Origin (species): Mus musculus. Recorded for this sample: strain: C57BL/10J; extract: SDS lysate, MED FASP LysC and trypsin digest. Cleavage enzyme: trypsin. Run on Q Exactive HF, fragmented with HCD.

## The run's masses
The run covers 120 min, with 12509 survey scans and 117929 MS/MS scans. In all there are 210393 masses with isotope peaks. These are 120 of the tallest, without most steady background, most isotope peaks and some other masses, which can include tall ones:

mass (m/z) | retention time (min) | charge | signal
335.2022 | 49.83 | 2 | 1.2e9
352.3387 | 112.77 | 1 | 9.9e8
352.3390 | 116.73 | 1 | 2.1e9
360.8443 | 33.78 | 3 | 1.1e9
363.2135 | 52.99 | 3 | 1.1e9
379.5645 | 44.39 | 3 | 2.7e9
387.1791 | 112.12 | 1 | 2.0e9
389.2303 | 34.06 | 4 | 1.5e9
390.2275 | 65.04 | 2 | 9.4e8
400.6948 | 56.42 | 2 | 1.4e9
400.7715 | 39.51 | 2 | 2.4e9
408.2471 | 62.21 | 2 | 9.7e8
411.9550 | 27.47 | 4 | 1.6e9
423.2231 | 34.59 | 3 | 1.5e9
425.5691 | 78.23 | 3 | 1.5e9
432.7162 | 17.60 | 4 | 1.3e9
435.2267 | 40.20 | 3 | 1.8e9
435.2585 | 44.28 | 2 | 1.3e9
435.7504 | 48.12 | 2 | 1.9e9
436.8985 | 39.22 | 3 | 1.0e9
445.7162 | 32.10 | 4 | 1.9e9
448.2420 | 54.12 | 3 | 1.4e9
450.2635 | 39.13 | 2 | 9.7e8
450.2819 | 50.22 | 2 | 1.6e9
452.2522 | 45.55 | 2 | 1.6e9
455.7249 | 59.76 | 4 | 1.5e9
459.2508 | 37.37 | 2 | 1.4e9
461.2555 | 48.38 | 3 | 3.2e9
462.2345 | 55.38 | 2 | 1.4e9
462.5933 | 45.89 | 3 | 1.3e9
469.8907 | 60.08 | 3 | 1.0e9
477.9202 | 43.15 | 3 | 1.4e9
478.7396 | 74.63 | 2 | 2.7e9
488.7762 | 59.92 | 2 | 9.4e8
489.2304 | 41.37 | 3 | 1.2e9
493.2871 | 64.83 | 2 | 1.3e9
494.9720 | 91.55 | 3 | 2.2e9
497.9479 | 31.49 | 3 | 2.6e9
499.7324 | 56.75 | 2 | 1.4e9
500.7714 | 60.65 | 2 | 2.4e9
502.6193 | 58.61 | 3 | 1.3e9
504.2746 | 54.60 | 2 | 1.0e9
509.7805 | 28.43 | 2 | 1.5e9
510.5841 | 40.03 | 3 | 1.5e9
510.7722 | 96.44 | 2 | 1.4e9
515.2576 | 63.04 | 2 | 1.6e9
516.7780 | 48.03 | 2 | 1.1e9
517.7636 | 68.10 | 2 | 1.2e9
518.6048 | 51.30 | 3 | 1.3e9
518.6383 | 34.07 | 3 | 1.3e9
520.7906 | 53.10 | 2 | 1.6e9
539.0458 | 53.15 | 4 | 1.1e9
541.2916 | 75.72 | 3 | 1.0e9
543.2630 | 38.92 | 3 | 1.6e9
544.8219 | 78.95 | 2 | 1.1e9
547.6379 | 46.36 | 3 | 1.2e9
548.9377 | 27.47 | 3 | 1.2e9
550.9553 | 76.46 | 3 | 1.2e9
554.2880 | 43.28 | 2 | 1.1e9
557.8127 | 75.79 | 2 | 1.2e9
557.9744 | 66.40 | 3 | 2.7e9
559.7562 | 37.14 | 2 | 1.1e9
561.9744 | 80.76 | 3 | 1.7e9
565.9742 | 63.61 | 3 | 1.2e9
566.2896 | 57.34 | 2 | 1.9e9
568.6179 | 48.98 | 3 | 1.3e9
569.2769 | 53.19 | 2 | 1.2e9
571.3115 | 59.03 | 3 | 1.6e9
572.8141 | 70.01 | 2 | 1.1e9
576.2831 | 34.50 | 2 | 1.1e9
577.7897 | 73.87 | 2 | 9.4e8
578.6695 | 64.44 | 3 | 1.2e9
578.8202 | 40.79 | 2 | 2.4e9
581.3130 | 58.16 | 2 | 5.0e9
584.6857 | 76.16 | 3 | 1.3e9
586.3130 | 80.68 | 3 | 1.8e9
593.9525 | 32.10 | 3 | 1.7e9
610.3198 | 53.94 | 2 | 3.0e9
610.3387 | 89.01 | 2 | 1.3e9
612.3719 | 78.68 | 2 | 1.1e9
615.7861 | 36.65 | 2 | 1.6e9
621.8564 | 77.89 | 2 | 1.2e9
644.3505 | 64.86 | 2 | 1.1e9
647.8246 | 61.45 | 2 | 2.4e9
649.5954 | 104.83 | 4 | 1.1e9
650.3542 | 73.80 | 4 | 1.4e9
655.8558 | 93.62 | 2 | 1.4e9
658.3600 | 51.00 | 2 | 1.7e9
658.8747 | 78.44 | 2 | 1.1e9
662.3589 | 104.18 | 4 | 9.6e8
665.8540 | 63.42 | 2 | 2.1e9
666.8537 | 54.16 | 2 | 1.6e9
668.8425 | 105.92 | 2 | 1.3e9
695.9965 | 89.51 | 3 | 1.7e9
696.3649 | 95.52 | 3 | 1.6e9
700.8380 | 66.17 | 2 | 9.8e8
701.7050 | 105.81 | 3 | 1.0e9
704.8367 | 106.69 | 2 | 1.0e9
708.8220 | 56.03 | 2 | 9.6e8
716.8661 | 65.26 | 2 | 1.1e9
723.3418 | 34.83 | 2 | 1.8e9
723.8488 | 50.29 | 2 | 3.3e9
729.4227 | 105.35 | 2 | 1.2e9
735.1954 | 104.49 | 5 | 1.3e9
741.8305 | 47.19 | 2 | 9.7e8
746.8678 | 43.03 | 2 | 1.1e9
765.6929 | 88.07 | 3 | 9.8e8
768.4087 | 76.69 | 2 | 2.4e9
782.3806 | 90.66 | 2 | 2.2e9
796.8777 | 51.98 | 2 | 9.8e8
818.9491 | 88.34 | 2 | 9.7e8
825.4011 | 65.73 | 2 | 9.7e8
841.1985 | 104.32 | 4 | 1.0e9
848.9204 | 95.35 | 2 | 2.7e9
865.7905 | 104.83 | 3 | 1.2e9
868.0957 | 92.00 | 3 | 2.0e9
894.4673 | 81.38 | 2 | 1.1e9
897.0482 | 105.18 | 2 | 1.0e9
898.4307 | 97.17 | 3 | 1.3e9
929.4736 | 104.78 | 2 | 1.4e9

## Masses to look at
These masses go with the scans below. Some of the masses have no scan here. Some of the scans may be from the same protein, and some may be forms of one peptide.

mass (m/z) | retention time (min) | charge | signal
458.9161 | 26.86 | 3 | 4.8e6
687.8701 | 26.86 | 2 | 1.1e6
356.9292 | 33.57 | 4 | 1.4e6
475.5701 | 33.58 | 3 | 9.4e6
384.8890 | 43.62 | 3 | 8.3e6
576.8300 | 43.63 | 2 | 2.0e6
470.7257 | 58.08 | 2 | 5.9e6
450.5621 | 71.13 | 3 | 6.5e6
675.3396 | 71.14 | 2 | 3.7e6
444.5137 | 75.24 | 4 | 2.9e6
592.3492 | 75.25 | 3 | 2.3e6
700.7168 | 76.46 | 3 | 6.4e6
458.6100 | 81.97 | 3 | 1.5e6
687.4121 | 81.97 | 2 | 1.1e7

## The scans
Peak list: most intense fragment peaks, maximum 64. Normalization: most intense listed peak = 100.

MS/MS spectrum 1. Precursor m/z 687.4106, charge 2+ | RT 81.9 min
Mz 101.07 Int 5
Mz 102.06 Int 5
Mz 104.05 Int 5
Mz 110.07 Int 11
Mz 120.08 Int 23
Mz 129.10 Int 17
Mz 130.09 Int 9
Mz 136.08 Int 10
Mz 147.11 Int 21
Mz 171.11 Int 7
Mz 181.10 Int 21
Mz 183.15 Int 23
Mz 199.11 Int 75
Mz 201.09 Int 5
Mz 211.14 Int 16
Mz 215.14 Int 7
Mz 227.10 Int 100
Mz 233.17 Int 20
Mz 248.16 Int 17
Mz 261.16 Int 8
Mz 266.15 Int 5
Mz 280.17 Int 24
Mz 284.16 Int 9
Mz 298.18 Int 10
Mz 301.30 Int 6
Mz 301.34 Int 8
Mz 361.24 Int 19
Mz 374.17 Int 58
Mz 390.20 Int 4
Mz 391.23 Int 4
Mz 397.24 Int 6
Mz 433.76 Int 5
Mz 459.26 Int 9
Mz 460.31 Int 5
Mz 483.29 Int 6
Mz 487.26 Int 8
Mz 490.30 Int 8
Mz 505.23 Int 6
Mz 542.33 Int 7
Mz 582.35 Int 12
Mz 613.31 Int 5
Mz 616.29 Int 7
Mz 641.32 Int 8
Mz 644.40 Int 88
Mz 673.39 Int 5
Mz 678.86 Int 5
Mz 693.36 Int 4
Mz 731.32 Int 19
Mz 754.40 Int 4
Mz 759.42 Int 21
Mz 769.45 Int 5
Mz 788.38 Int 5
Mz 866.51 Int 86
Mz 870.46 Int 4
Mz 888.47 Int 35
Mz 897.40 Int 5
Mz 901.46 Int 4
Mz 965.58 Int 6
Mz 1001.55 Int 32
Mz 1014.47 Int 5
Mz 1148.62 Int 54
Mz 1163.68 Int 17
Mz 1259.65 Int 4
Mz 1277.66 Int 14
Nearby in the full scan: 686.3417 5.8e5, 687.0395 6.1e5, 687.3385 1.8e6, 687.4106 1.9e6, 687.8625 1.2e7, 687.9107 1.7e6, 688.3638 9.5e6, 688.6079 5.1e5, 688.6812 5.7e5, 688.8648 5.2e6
Suggested sequence: PLPTVPGGLGPIQK (0.90)
From: T-complex protein 11-like protein 1 (Tcp11l1, Q8BTG3)
Peak labels: y1 = 147.11 | y5 = 542.33 | y8 = 769.45 | y9 = 866.51 | y9 2+ = 433.76 | y10 = 965.58 | y10 2+ = 483.29 | y12 = 1163.68 | y12 2+ = 582.35 | b2 = 211.14 | y1-H2O = 129.10 | y1-NH3 = 130.09 | b4-H2O = 391.23 | b5-H2O = 490.30 | a2 = 183.15 | int(PTV-H2O) = 280.17 | int(PTV) = 298.18 | Q immonium = 101.07

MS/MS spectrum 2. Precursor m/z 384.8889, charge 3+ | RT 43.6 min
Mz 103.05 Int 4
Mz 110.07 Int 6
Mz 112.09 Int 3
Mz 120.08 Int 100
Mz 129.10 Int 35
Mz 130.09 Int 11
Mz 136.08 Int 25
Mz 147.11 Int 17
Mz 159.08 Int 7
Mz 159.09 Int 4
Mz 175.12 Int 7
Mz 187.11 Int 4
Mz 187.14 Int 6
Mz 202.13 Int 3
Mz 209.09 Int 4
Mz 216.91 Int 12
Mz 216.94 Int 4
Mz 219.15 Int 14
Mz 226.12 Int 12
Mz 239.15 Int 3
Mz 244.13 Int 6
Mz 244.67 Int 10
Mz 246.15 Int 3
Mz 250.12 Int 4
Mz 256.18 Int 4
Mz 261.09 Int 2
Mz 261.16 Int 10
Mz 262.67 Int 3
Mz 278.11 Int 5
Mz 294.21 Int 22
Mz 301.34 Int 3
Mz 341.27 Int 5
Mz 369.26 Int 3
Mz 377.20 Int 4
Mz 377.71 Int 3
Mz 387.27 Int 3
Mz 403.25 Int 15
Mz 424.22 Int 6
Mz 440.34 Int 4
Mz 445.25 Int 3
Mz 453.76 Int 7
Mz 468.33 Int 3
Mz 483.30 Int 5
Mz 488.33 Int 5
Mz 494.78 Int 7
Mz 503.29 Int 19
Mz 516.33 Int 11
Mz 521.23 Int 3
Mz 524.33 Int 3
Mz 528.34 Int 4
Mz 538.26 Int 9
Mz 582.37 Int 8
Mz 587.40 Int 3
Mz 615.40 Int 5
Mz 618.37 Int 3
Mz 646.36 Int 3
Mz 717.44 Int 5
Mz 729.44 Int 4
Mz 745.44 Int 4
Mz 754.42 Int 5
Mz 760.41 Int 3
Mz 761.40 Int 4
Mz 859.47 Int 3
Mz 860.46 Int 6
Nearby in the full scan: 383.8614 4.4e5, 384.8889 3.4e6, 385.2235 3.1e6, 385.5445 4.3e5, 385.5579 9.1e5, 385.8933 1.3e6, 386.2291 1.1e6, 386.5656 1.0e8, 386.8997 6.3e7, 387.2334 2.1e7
Suggested sequence: FVRLVNYNK (0.99)
From: T-complex protein 11-like protein 1 (Tcp11l1, Q8BTG3)
Peak labels: y1 = 147.11 | y2 = 261.16 | y3 = 424.22 | y4 = 538.26 | y7 2+ = 453.76 | y8 2+ = 503.29 | b3 = 403.25 | b3 2+ = 202.13 | b4 = 516.33 | b5 = 615.40 | b6 = 729.44 | y1-H2O = 129.10 | y1-NH3 = 130.09 | y2-NH3 = 244.13 | y4-NH3 = 521.23 | y7-NH3 2+ = 445.25 | a2 = 219.15 | a4 = 488.33 | a5 = 587.40 | int(NY-CO) = 250.12 | int(VR) = 256.18 | int(NY) = 278.11 | int(VRL) = 369.26 | int(VRLV) = 468.33 | int(RLVN) = 483.30 | R-NH3 immonium = 112.09 | F immonium = 120.08 | Y immonium = 136.08

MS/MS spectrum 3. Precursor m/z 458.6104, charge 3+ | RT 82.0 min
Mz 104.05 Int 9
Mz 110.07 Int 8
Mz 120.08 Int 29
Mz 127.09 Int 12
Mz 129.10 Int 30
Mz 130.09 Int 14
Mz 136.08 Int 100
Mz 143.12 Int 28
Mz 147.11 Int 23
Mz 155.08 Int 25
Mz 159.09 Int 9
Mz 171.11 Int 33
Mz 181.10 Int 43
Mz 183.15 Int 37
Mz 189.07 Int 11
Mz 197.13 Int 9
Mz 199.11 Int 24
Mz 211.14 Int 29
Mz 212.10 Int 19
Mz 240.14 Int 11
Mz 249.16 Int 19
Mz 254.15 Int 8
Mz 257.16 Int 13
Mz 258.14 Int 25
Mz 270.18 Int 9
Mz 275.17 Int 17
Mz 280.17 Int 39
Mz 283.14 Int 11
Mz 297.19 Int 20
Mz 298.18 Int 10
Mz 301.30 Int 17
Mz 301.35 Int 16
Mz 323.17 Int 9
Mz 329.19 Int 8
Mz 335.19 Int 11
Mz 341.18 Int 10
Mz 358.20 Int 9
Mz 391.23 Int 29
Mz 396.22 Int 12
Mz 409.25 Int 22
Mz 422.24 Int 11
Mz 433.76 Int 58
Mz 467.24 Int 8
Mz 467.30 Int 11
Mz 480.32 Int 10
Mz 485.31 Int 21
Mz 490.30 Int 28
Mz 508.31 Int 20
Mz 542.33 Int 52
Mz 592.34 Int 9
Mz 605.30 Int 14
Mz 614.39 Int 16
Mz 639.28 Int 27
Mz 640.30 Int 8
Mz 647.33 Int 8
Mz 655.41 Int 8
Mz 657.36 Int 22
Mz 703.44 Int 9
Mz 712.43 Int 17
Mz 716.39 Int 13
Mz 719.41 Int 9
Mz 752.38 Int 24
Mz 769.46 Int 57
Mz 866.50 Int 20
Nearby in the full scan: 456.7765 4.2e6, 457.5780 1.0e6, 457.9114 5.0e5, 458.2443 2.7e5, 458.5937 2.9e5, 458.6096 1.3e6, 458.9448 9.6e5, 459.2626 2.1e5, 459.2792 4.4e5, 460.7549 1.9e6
The same neutral mass as scan 1, in a different charge state and at about the same time. The peaks in common include scan 1's b2, y1, y5, y8, y9 and y9 2+.
Suggested sequence: PLPTVPGGLGPIQK (0.99)
From: T-complex protein 11-like protein 1 (Tcp11l1, Q8BTG3)
Peak labels: y1 = 147.11 | y2 = 275.17 | y4 = 485.31 | y5 = 542.33 | y6 = 655.41 | y7 = 712.43 | y8 = 769.46 | y9 = 866.50 | y9 2+ = 433.76 | b2 = 211.14 | b4 = 409.25 | b5 = 508.31 | b8 = 719.41 | y1-H2O = 129.10 | y1-NH3 = 130.09 | y2-H2O = 257.16 | y2-NH3 = 258.14 | y4-H2O = 467.30 | b4-H2O = 391.23 | b5-H2O = 490.30 | a2 = 183.15 | a5 = 480.32 | int(PGG) = 212.10 | int(VPG) = 254.15 | int(PTV-H2O) = 280.17 | int(PTV) = 298.18 | int(GPIQ) = 396.22

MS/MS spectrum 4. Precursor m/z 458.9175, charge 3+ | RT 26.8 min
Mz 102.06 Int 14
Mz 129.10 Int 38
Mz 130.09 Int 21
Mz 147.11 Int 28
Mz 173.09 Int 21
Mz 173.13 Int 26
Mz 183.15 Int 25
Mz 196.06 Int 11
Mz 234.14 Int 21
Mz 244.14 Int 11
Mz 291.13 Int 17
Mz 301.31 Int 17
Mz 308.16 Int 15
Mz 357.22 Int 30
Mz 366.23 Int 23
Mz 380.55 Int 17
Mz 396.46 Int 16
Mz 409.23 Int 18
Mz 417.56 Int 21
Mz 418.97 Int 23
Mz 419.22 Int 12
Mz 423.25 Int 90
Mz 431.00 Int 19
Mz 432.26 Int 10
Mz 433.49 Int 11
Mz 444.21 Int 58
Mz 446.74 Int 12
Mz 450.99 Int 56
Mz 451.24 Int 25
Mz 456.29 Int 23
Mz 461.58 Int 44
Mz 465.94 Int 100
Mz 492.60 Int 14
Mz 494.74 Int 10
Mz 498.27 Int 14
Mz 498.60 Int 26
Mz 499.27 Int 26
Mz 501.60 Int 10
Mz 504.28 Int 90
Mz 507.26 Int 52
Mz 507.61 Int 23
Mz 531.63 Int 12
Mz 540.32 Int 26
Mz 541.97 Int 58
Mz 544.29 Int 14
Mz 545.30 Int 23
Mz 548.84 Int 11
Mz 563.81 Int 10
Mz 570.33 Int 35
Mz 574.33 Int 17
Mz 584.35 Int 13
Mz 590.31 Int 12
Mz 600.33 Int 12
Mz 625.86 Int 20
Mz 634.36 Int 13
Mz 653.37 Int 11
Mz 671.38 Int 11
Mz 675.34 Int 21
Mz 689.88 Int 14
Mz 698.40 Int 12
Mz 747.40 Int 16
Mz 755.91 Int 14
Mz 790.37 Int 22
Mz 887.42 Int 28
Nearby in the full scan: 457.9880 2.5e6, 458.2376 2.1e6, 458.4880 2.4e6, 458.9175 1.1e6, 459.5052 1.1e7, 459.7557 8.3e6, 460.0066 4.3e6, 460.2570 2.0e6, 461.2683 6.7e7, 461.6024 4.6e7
Suggested sequence: SRLVNTNENLSK (0.90)
From: Vesicle transport through interaction with t-SNAREs homolog 1B (Vti1b, O88384)
Peak labels: y1 = 147.11 | y2 = 234.14 | y5 = 590.31 | b2 = 244.14 | b3 = 357.22 | b4 = 456.29 | b5 = 570.33 | b6 = 671.38 | y1-H2O = 129.10 | y1-NH3 = 130.09 | b6-H2O = 653.37 | E immonium = 102.06
Looks chimeric with: SLRINSTATPDQDREK/4 at m/z 458.49, with y3 = 432.26 | b5 = 584.35 | y5 = 675.34 | y6 = 790.37 | y7 = 887.42

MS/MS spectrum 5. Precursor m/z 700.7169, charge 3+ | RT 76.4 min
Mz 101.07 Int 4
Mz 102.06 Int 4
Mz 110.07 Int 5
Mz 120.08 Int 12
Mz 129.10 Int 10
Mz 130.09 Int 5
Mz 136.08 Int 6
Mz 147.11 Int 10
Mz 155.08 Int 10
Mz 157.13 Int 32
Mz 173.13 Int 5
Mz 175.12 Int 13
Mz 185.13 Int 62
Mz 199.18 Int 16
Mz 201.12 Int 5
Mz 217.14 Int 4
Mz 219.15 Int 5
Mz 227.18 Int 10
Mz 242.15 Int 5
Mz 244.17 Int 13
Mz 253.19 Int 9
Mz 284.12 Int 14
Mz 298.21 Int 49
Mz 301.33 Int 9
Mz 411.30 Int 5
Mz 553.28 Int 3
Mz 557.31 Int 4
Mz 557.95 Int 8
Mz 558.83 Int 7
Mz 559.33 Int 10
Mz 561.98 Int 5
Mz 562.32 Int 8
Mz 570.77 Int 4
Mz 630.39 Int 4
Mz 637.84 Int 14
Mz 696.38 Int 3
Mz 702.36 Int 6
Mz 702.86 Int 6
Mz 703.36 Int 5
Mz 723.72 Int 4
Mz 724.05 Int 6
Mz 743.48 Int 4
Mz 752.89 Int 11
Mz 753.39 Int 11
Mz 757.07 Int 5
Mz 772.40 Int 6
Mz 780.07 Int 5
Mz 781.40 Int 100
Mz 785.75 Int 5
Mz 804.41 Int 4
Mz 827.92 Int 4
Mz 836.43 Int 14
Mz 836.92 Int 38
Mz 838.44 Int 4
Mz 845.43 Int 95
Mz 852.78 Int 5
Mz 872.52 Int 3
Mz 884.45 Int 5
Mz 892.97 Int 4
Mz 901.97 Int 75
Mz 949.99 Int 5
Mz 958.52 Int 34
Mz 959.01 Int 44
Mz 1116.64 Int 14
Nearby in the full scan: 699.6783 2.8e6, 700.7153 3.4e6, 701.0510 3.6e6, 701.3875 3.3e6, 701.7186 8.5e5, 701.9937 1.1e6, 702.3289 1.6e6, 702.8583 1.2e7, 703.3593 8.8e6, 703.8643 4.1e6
Suggested sequence: ALLLQGTESLNRATQSIER (0.99)
From: Vesicle transport through interaction with t-SNAREs homolog 1B (Vti1b, O88384)
Peak labels: y1 = 175.12 | y7 = 804.41 | y11 2+ = 637.84 | y12 2+ = 702.36 | y13 2+ = 752.89 | y14 2+ = 781.40 | y15 2+ = 845.43 | y16 2+ = 901.97 | y17 2+ = 958.52 | b2 = 185.13 | b3 = 298.21 | b4 = 411.30 | y15-H2O 2+ = 836.43 | y15-NH3 2+ = 836.92 | y16-H2O 2+ = 892.97 | y17-NH3 2+ = 949.99 | a2 = 157.13 | int(SL-CO) = 173.13 | int(LL-CO) = 199.18 | int(SL) = 201.12 | int(LL) = 227.18 | int(LQ) = 242.15 | Q immonium = 101.07 | E immonium = 102.06 | y12 2+ 13C = 702.86 | y13 2+ 13C = 753.39 | y17 2+ 13C = 959.01

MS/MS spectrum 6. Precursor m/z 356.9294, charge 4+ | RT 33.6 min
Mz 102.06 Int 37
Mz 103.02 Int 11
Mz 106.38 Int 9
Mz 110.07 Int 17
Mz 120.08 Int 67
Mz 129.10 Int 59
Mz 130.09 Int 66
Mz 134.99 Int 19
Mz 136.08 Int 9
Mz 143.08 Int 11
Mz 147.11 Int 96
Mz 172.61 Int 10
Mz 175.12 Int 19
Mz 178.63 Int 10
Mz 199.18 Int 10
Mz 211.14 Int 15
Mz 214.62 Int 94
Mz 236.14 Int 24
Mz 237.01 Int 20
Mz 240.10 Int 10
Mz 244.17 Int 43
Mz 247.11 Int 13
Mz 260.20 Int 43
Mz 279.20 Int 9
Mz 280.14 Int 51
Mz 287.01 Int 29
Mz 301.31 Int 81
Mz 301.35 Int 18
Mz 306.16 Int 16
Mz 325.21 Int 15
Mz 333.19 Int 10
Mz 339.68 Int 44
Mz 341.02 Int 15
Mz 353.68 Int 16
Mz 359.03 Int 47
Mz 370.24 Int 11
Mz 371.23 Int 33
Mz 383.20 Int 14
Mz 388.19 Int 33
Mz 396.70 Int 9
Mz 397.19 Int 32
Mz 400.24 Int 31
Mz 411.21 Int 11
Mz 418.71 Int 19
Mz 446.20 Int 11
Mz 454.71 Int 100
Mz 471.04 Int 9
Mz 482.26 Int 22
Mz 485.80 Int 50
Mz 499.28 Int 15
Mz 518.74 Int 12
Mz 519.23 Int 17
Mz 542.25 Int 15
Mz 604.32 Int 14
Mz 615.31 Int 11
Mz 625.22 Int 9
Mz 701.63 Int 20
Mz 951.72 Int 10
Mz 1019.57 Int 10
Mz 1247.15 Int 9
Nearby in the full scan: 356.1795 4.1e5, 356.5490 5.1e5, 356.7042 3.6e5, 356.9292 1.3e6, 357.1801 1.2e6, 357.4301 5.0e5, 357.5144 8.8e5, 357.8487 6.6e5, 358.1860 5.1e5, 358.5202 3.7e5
Suggested sequence: RRDMFSDEQLK (0.99)
From: Rho guanine nucleotide exchange factor 9 (Arhgef9, Q3UTH8)
Peak labels: y1 = 147.11 | y2 = 260.20 | b3 2+ = 214.62 | b4 2+ = 280.14 | b5 2+ = 353.68 | b6 2+ = 397.19 | b7 2+ = 454.71 | y1-H2O = 129.10 | y1-NH3 = 130.09 | y3-NH3 = 371.23 | b3-NH3 = 411.21 | b4-NH3 = 542.25 | b6-H2O 2+ = 388.19 | b7-NH3 2+ = 446.20 | a3 = 400.24 | E immonium = 102.06 | F immonium = 120.08

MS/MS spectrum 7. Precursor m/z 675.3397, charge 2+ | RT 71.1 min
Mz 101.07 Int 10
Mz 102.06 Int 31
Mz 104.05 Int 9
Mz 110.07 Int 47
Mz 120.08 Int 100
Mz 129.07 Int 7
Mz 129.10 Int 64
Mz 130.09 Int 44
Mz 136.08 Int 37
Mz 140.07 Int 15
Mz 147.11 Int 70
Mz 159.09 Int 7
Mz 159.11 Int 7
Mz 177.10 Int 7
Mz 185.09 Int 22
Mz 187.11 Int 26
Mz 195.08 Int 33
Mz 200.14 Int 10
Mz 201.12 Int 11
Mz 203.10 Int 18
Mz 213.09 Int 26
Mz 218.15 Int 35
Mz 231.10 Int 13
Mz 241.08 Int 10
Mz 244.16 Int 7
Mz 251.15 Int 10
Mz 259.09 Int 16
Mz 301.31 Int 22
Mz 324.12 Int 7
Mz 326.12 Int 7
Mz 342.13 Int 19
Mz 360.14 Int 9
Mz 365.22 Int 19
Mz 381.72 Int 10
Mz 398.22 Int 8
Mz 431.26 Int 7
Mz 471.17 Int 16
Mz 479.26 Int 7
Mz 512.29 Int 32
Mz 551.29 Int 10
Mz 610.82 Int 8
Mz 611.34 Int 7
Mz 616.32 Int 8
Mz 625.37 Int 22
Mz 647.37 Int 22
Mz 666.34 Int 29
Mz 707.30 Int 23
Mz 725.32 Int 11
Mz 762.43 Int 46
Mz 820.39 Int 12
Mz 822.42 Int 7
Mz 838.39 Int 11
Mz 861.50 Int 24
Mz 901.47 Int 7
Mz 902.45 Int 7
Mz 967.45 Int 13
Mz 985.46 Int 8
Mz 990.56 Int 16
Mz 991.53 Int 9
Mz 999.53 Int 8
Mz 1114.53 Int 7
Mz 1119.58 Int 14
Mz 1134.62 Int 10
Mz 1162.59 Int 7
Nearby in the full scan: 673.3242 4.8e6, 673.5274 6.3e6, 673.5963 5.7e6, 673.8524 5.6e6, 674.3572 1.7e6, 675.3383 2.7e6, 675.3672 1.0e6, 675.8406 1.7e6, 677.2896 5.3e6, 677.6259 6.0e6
Suggested sequence: ETEEVHLFFAK (0.99)
From: Rho guanine nucleotide exchange factor 9 (Arhgef9, Q3UTH8)
Peak labels: y1 = 147.11 | y2 = 218.15 | y3 = 365.22 | y4 = 512.29 | y5 = 625.37 | y6 = 762.43 | y6 2+ = 381.72 | y7 = 861.50 | y7 2+ = 431.26 | y8 = 990.56 | y9 = 1119.58 | y10 2+ = 610.82 | b2 = 231.10 | b3 = 360.14 | b6 = 725.32 | b7 = 838.39 | b8 = 985.46 | y1-H2O = 129.10 | y1-NH3 = 130.09 | y2-H2O = 200.14 | y2-NH3 = 201.12 | y9-H2O 2+ = 551.29 | b2-H2O = 213.09 | b3-H2O = 342.13 | b4-H2O = 471.17 | b6-H2O = 707.30 | b7-H2O = 820.39 | b8-H2O = 967.45 | b9-H2O = 1114.53 | a1 = 102.06 | a2 = 203.10 | parent-H2O 2+ = 666.34 | int(EE-H2O) = 241.08 | int(HL) = 251.15 | int(EE) = 259.09 | int(HLF) = 398.22 | int(EVHL) = 479.26 | H immonium = 110.07 | F immonium = 120.08

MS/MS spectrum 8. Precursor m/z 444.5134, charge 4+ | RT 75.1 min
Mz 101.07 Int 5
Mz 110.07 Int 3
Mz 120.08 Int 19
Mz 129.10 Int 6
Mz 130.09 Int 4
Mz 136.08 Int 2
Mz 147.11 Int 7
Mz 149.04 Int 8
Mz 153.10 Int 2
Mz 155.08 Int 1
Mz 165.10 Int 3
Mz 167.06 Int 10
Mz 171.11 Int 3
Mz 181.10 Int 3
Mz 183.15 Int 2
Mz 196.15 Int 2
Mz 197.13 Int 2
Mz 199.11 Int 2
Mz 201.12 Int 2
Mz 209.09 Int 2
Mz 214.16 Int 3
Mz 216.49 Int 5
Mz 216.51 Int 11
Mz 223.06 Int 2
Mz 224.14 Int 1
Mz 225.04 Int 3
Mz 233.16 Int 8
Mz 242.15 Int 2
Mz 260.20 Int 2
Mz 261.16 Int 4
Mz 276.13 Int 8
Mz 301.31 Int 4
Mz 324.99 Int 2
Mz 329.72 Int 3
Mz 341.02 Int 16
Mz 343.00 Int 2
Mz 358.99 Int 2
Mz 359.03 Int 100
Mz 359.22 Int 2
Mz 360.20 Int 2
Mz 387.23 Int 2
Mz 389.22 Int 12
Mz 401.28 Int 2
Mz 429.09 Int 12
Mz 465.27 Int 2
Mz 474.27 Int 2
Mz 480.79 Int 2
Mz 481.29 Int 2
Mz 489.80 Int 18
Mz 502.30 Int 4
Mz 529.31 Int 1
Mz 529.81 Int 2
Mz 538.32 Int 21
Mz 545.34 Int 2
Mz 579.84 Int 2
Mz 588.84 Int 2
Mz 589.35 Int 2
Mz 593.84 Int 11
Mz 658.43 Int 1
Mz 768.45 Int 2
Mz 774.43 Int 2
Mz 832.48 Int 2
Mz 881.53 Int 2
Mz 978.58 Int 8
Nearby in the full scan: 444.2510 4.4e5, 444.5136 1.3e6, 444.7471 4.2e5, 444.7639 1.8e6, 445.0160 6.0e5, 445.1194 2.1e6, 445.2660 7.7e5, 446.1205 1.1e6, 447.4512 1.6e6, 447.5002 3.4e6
Suggested sequence: LFQLPTPPLSRHQLK (0.99)
From: Choline/ethanolaminephosphotransferase 1 (Cept1, Q8BGS7)
Peak labels: y1 = 147.11 | y2 = 260.20 | y6 = 768.45 | y7 = 881.53 | y8 = 978.58 | y8 2+ = 489.80 | y9 2+ = 538.32 | y9 3+ = 359.22 | y10 2+ = 588.84 | b2 = 261.16 | b3 = 389.22 | b4 = 502.30 | y1-H2O = 129.10 | y1-NH3 = 130.09 | y8-H2O 2+ = 480.79 | y8-NH3 2+ = 481.29 | y9-H2O 2+ = 529.31 | y9-NH3 2+ = 529.81 | y10-H2O 2+ = 579.84 | a2 = 233.16 | Q immonium = 101.07 | H immonium = 110.07 | F immonium = 120.08

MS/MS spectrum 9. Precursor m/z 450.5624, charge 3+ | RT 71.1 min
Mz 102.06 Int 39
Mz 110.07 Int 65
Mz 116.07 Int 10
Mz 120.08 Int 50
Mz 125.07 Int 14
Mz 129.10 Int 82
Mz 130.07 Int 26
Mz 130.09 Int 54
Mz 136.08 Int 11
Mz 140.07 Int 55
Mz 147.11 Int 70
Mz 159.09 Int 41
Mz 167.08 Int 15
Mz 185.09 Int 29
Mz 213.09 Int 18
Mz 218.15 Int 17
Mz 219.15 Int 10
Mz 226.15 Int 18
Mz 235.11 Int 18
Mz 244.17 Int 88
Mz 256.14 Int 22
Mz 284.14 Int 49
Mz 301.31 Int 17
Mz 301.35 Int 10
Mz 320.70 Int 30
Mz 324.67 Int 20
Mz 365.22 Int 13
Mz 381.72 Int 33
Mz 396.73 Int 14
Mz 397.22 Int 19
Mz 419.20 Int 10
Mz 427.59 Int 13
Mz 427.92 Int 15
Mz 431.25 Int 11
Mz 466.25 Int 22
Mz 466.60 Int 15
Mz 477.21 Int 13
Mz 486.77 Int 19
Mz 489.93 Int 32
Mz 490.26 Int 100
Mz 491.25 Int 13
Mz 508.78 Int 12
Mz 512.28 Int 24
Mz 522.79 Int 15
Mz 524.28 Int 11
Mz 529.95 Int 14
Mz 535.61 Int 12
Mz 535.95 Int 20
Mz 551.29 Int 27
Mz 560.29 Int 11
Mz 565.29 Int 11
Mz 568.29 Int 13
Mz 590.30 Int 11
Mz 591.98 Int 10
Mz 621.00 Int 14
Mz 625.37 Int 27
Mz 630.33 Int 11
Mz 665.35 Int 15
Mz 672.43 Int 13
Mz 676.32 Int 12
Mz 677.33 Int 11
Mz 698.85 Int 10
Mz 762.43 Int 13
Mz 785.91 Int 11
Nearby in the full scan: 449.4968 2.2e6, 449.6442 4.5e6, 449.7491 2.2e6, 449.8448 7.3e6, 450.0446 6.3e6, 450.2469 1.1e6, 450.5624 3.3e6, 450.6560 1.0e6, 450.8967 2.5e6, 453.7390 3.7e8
Same neutral mass as scan 7, in a different charge state and at about the same time. Recurring here: scan 7's y1, y2, y3, y4, y5, y6, y6 2+ and y7 2+.
Suggested sequence: ETEEVHLFFAK (0.99)
From: Rho guanine nucleotide exchange factor 9 (Arhgef9, Q3UTH8)
Peak labels: y1 = 147.11 | y2 = 218.15 | y3 = 365.22 | y4 = 512.28 | y5 = 625.37 | y6 = 762.43 | y6 2+ = 381.72 | y7 2+ = 431.25 | y9 2+ = 560.29 | y1-H2O = 129.10 | y1-NH3 = 130.09 | y8-H2O 2+ = 486.77 | y9-H2O 2+ = 551.29 | b2-H2O = 213.09 | a1 = 102.06 | H immonium = 110.07 | F immonium = 120.08

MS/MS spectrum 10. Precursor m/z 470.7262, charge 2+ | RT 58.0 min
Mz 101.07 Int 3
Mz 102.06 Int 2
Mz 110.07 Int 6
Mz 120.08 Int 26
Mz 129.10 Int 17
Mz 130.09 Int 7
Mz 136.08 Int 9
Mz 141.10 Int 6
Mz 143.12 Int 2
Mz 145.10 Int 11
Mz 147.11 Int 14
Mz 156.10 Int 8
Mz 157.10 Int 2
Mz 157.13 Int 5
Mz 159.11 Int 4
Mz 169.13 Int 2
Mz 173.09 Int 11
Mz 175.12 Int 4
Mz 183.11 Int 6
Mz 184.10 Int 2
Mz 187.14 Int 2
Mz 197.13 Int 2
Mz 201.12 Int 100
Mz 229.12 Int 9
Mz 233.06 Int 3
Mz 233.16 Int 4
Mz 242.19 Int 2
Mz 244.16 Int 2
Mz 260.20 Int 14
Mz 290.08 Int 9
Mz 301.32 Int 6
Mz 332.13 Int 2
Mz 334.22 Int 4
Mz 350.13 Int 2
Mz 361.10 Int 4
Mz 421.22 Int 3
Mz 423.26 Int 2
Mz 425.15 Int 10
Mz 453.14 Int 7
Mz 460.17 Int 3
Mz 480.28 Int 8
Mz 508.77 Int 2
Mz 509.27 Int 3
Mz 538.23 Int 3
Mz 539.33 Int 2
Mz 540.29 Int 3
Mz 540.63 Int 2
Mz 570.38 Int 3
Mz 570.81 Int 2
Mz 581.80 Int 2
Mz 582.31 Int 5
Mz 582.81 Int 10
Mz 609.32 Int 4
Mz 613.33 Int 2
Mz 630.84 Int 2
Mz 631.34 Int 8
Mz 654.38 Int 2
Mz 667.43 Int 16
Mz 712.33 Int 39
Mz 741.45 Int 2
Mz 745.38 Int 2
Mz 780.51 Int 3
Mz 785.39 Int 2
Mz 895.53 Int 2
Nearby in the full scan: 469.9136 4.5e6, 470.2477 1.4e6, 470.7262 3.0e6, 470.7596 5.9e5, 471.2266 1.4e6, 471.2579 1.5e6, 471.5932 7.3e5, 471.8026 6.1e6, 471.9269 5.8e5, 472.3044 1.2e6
Suggested sequence: DICEGYLK (0.99)
From: Rho guanine nucleotide exchange factor 9 (Arhgef9, Q3UTH8)
Peak labels: y1 = 147.11 | y2 = 260.20 | y3 = 423.26 | y4 = 480.28 | y5 = 609.32 | y6 = 712.33 | b2 = 229.12 | b3 = 332.13 | y1-H2O = 129.10 | y1-NH3 = 130.09 | y2-H2O = 242.19 | a2 = 201.12 | int(CE) = 233.06 | int(CEG) = 290.08 | int(EGY) = 350.13 | int(CEGY) = 453.14 | E immonium = 102.06 | Y immonium = 136.08

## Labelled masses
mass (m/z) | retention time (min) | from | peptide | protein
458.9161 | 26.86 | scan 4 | SRLVNTNENLSK | Vti1b
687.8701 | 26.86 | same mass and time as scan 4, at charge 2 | SRLVNTNENLSK | Vti1b
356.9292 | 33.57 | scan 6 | RRDMFSDEQLK | Arhgef9
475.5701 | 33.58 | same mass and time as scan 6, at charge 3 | RRDMFSDEQLK | Arhgef9
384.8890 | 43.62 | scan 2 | FVRLVNYNK | Tcp11l1
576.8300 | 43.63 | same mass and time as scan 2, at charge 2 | FVRLVNYNK | Tcp11l1
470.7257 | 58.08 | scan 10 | DICEGYLK | Arhgef9
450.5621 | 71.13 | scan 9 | ETEEVHLFFAK | Arhgef9
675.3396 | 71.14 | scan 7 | ETEEVHLFFAK | Arhgef9
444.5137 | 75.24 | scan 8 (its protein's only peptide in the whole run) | LFQLPTPPLSRHQLK | Cept1 (rests on one peptide)
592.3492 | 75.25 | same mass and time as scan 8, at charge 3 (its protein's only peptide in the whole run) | LFQLPTPPLSRHQLK | Cept1 (rests on one peptide)
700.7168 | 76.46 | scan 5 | ALLLQGTESLNRATQSIER | Vti1b
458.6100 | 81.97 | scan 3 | PLPTVPGGLGPIQK | Tcp11l1
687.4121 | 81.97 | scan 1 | PLPTVPGGLGPIQK | Tcp11l1

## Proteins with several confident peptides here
- Scans 1, 2 and 3: 2 peptides of T-complex protein 11-like protein 1 (Tcp11l1, Q8BTG3). These scans cover residues 461-474 and 483-491 of its 509 residues.
- Scans 4 and 5: 2 peptides of Vesicle transport through interaction with t-SNAREs homolog 1B (Vti1b, O88384). These scans cover residues 130-148 and 179-190 of its 232 residues.
- Scans 6, 7, 9 and 10: 3 peptides of Rho guanine nucleotide exchange factor 9 (Arhgef9, Q3UTH8). These scans cover residues 124-131, 136-146 and 398-408 of its 516 residues.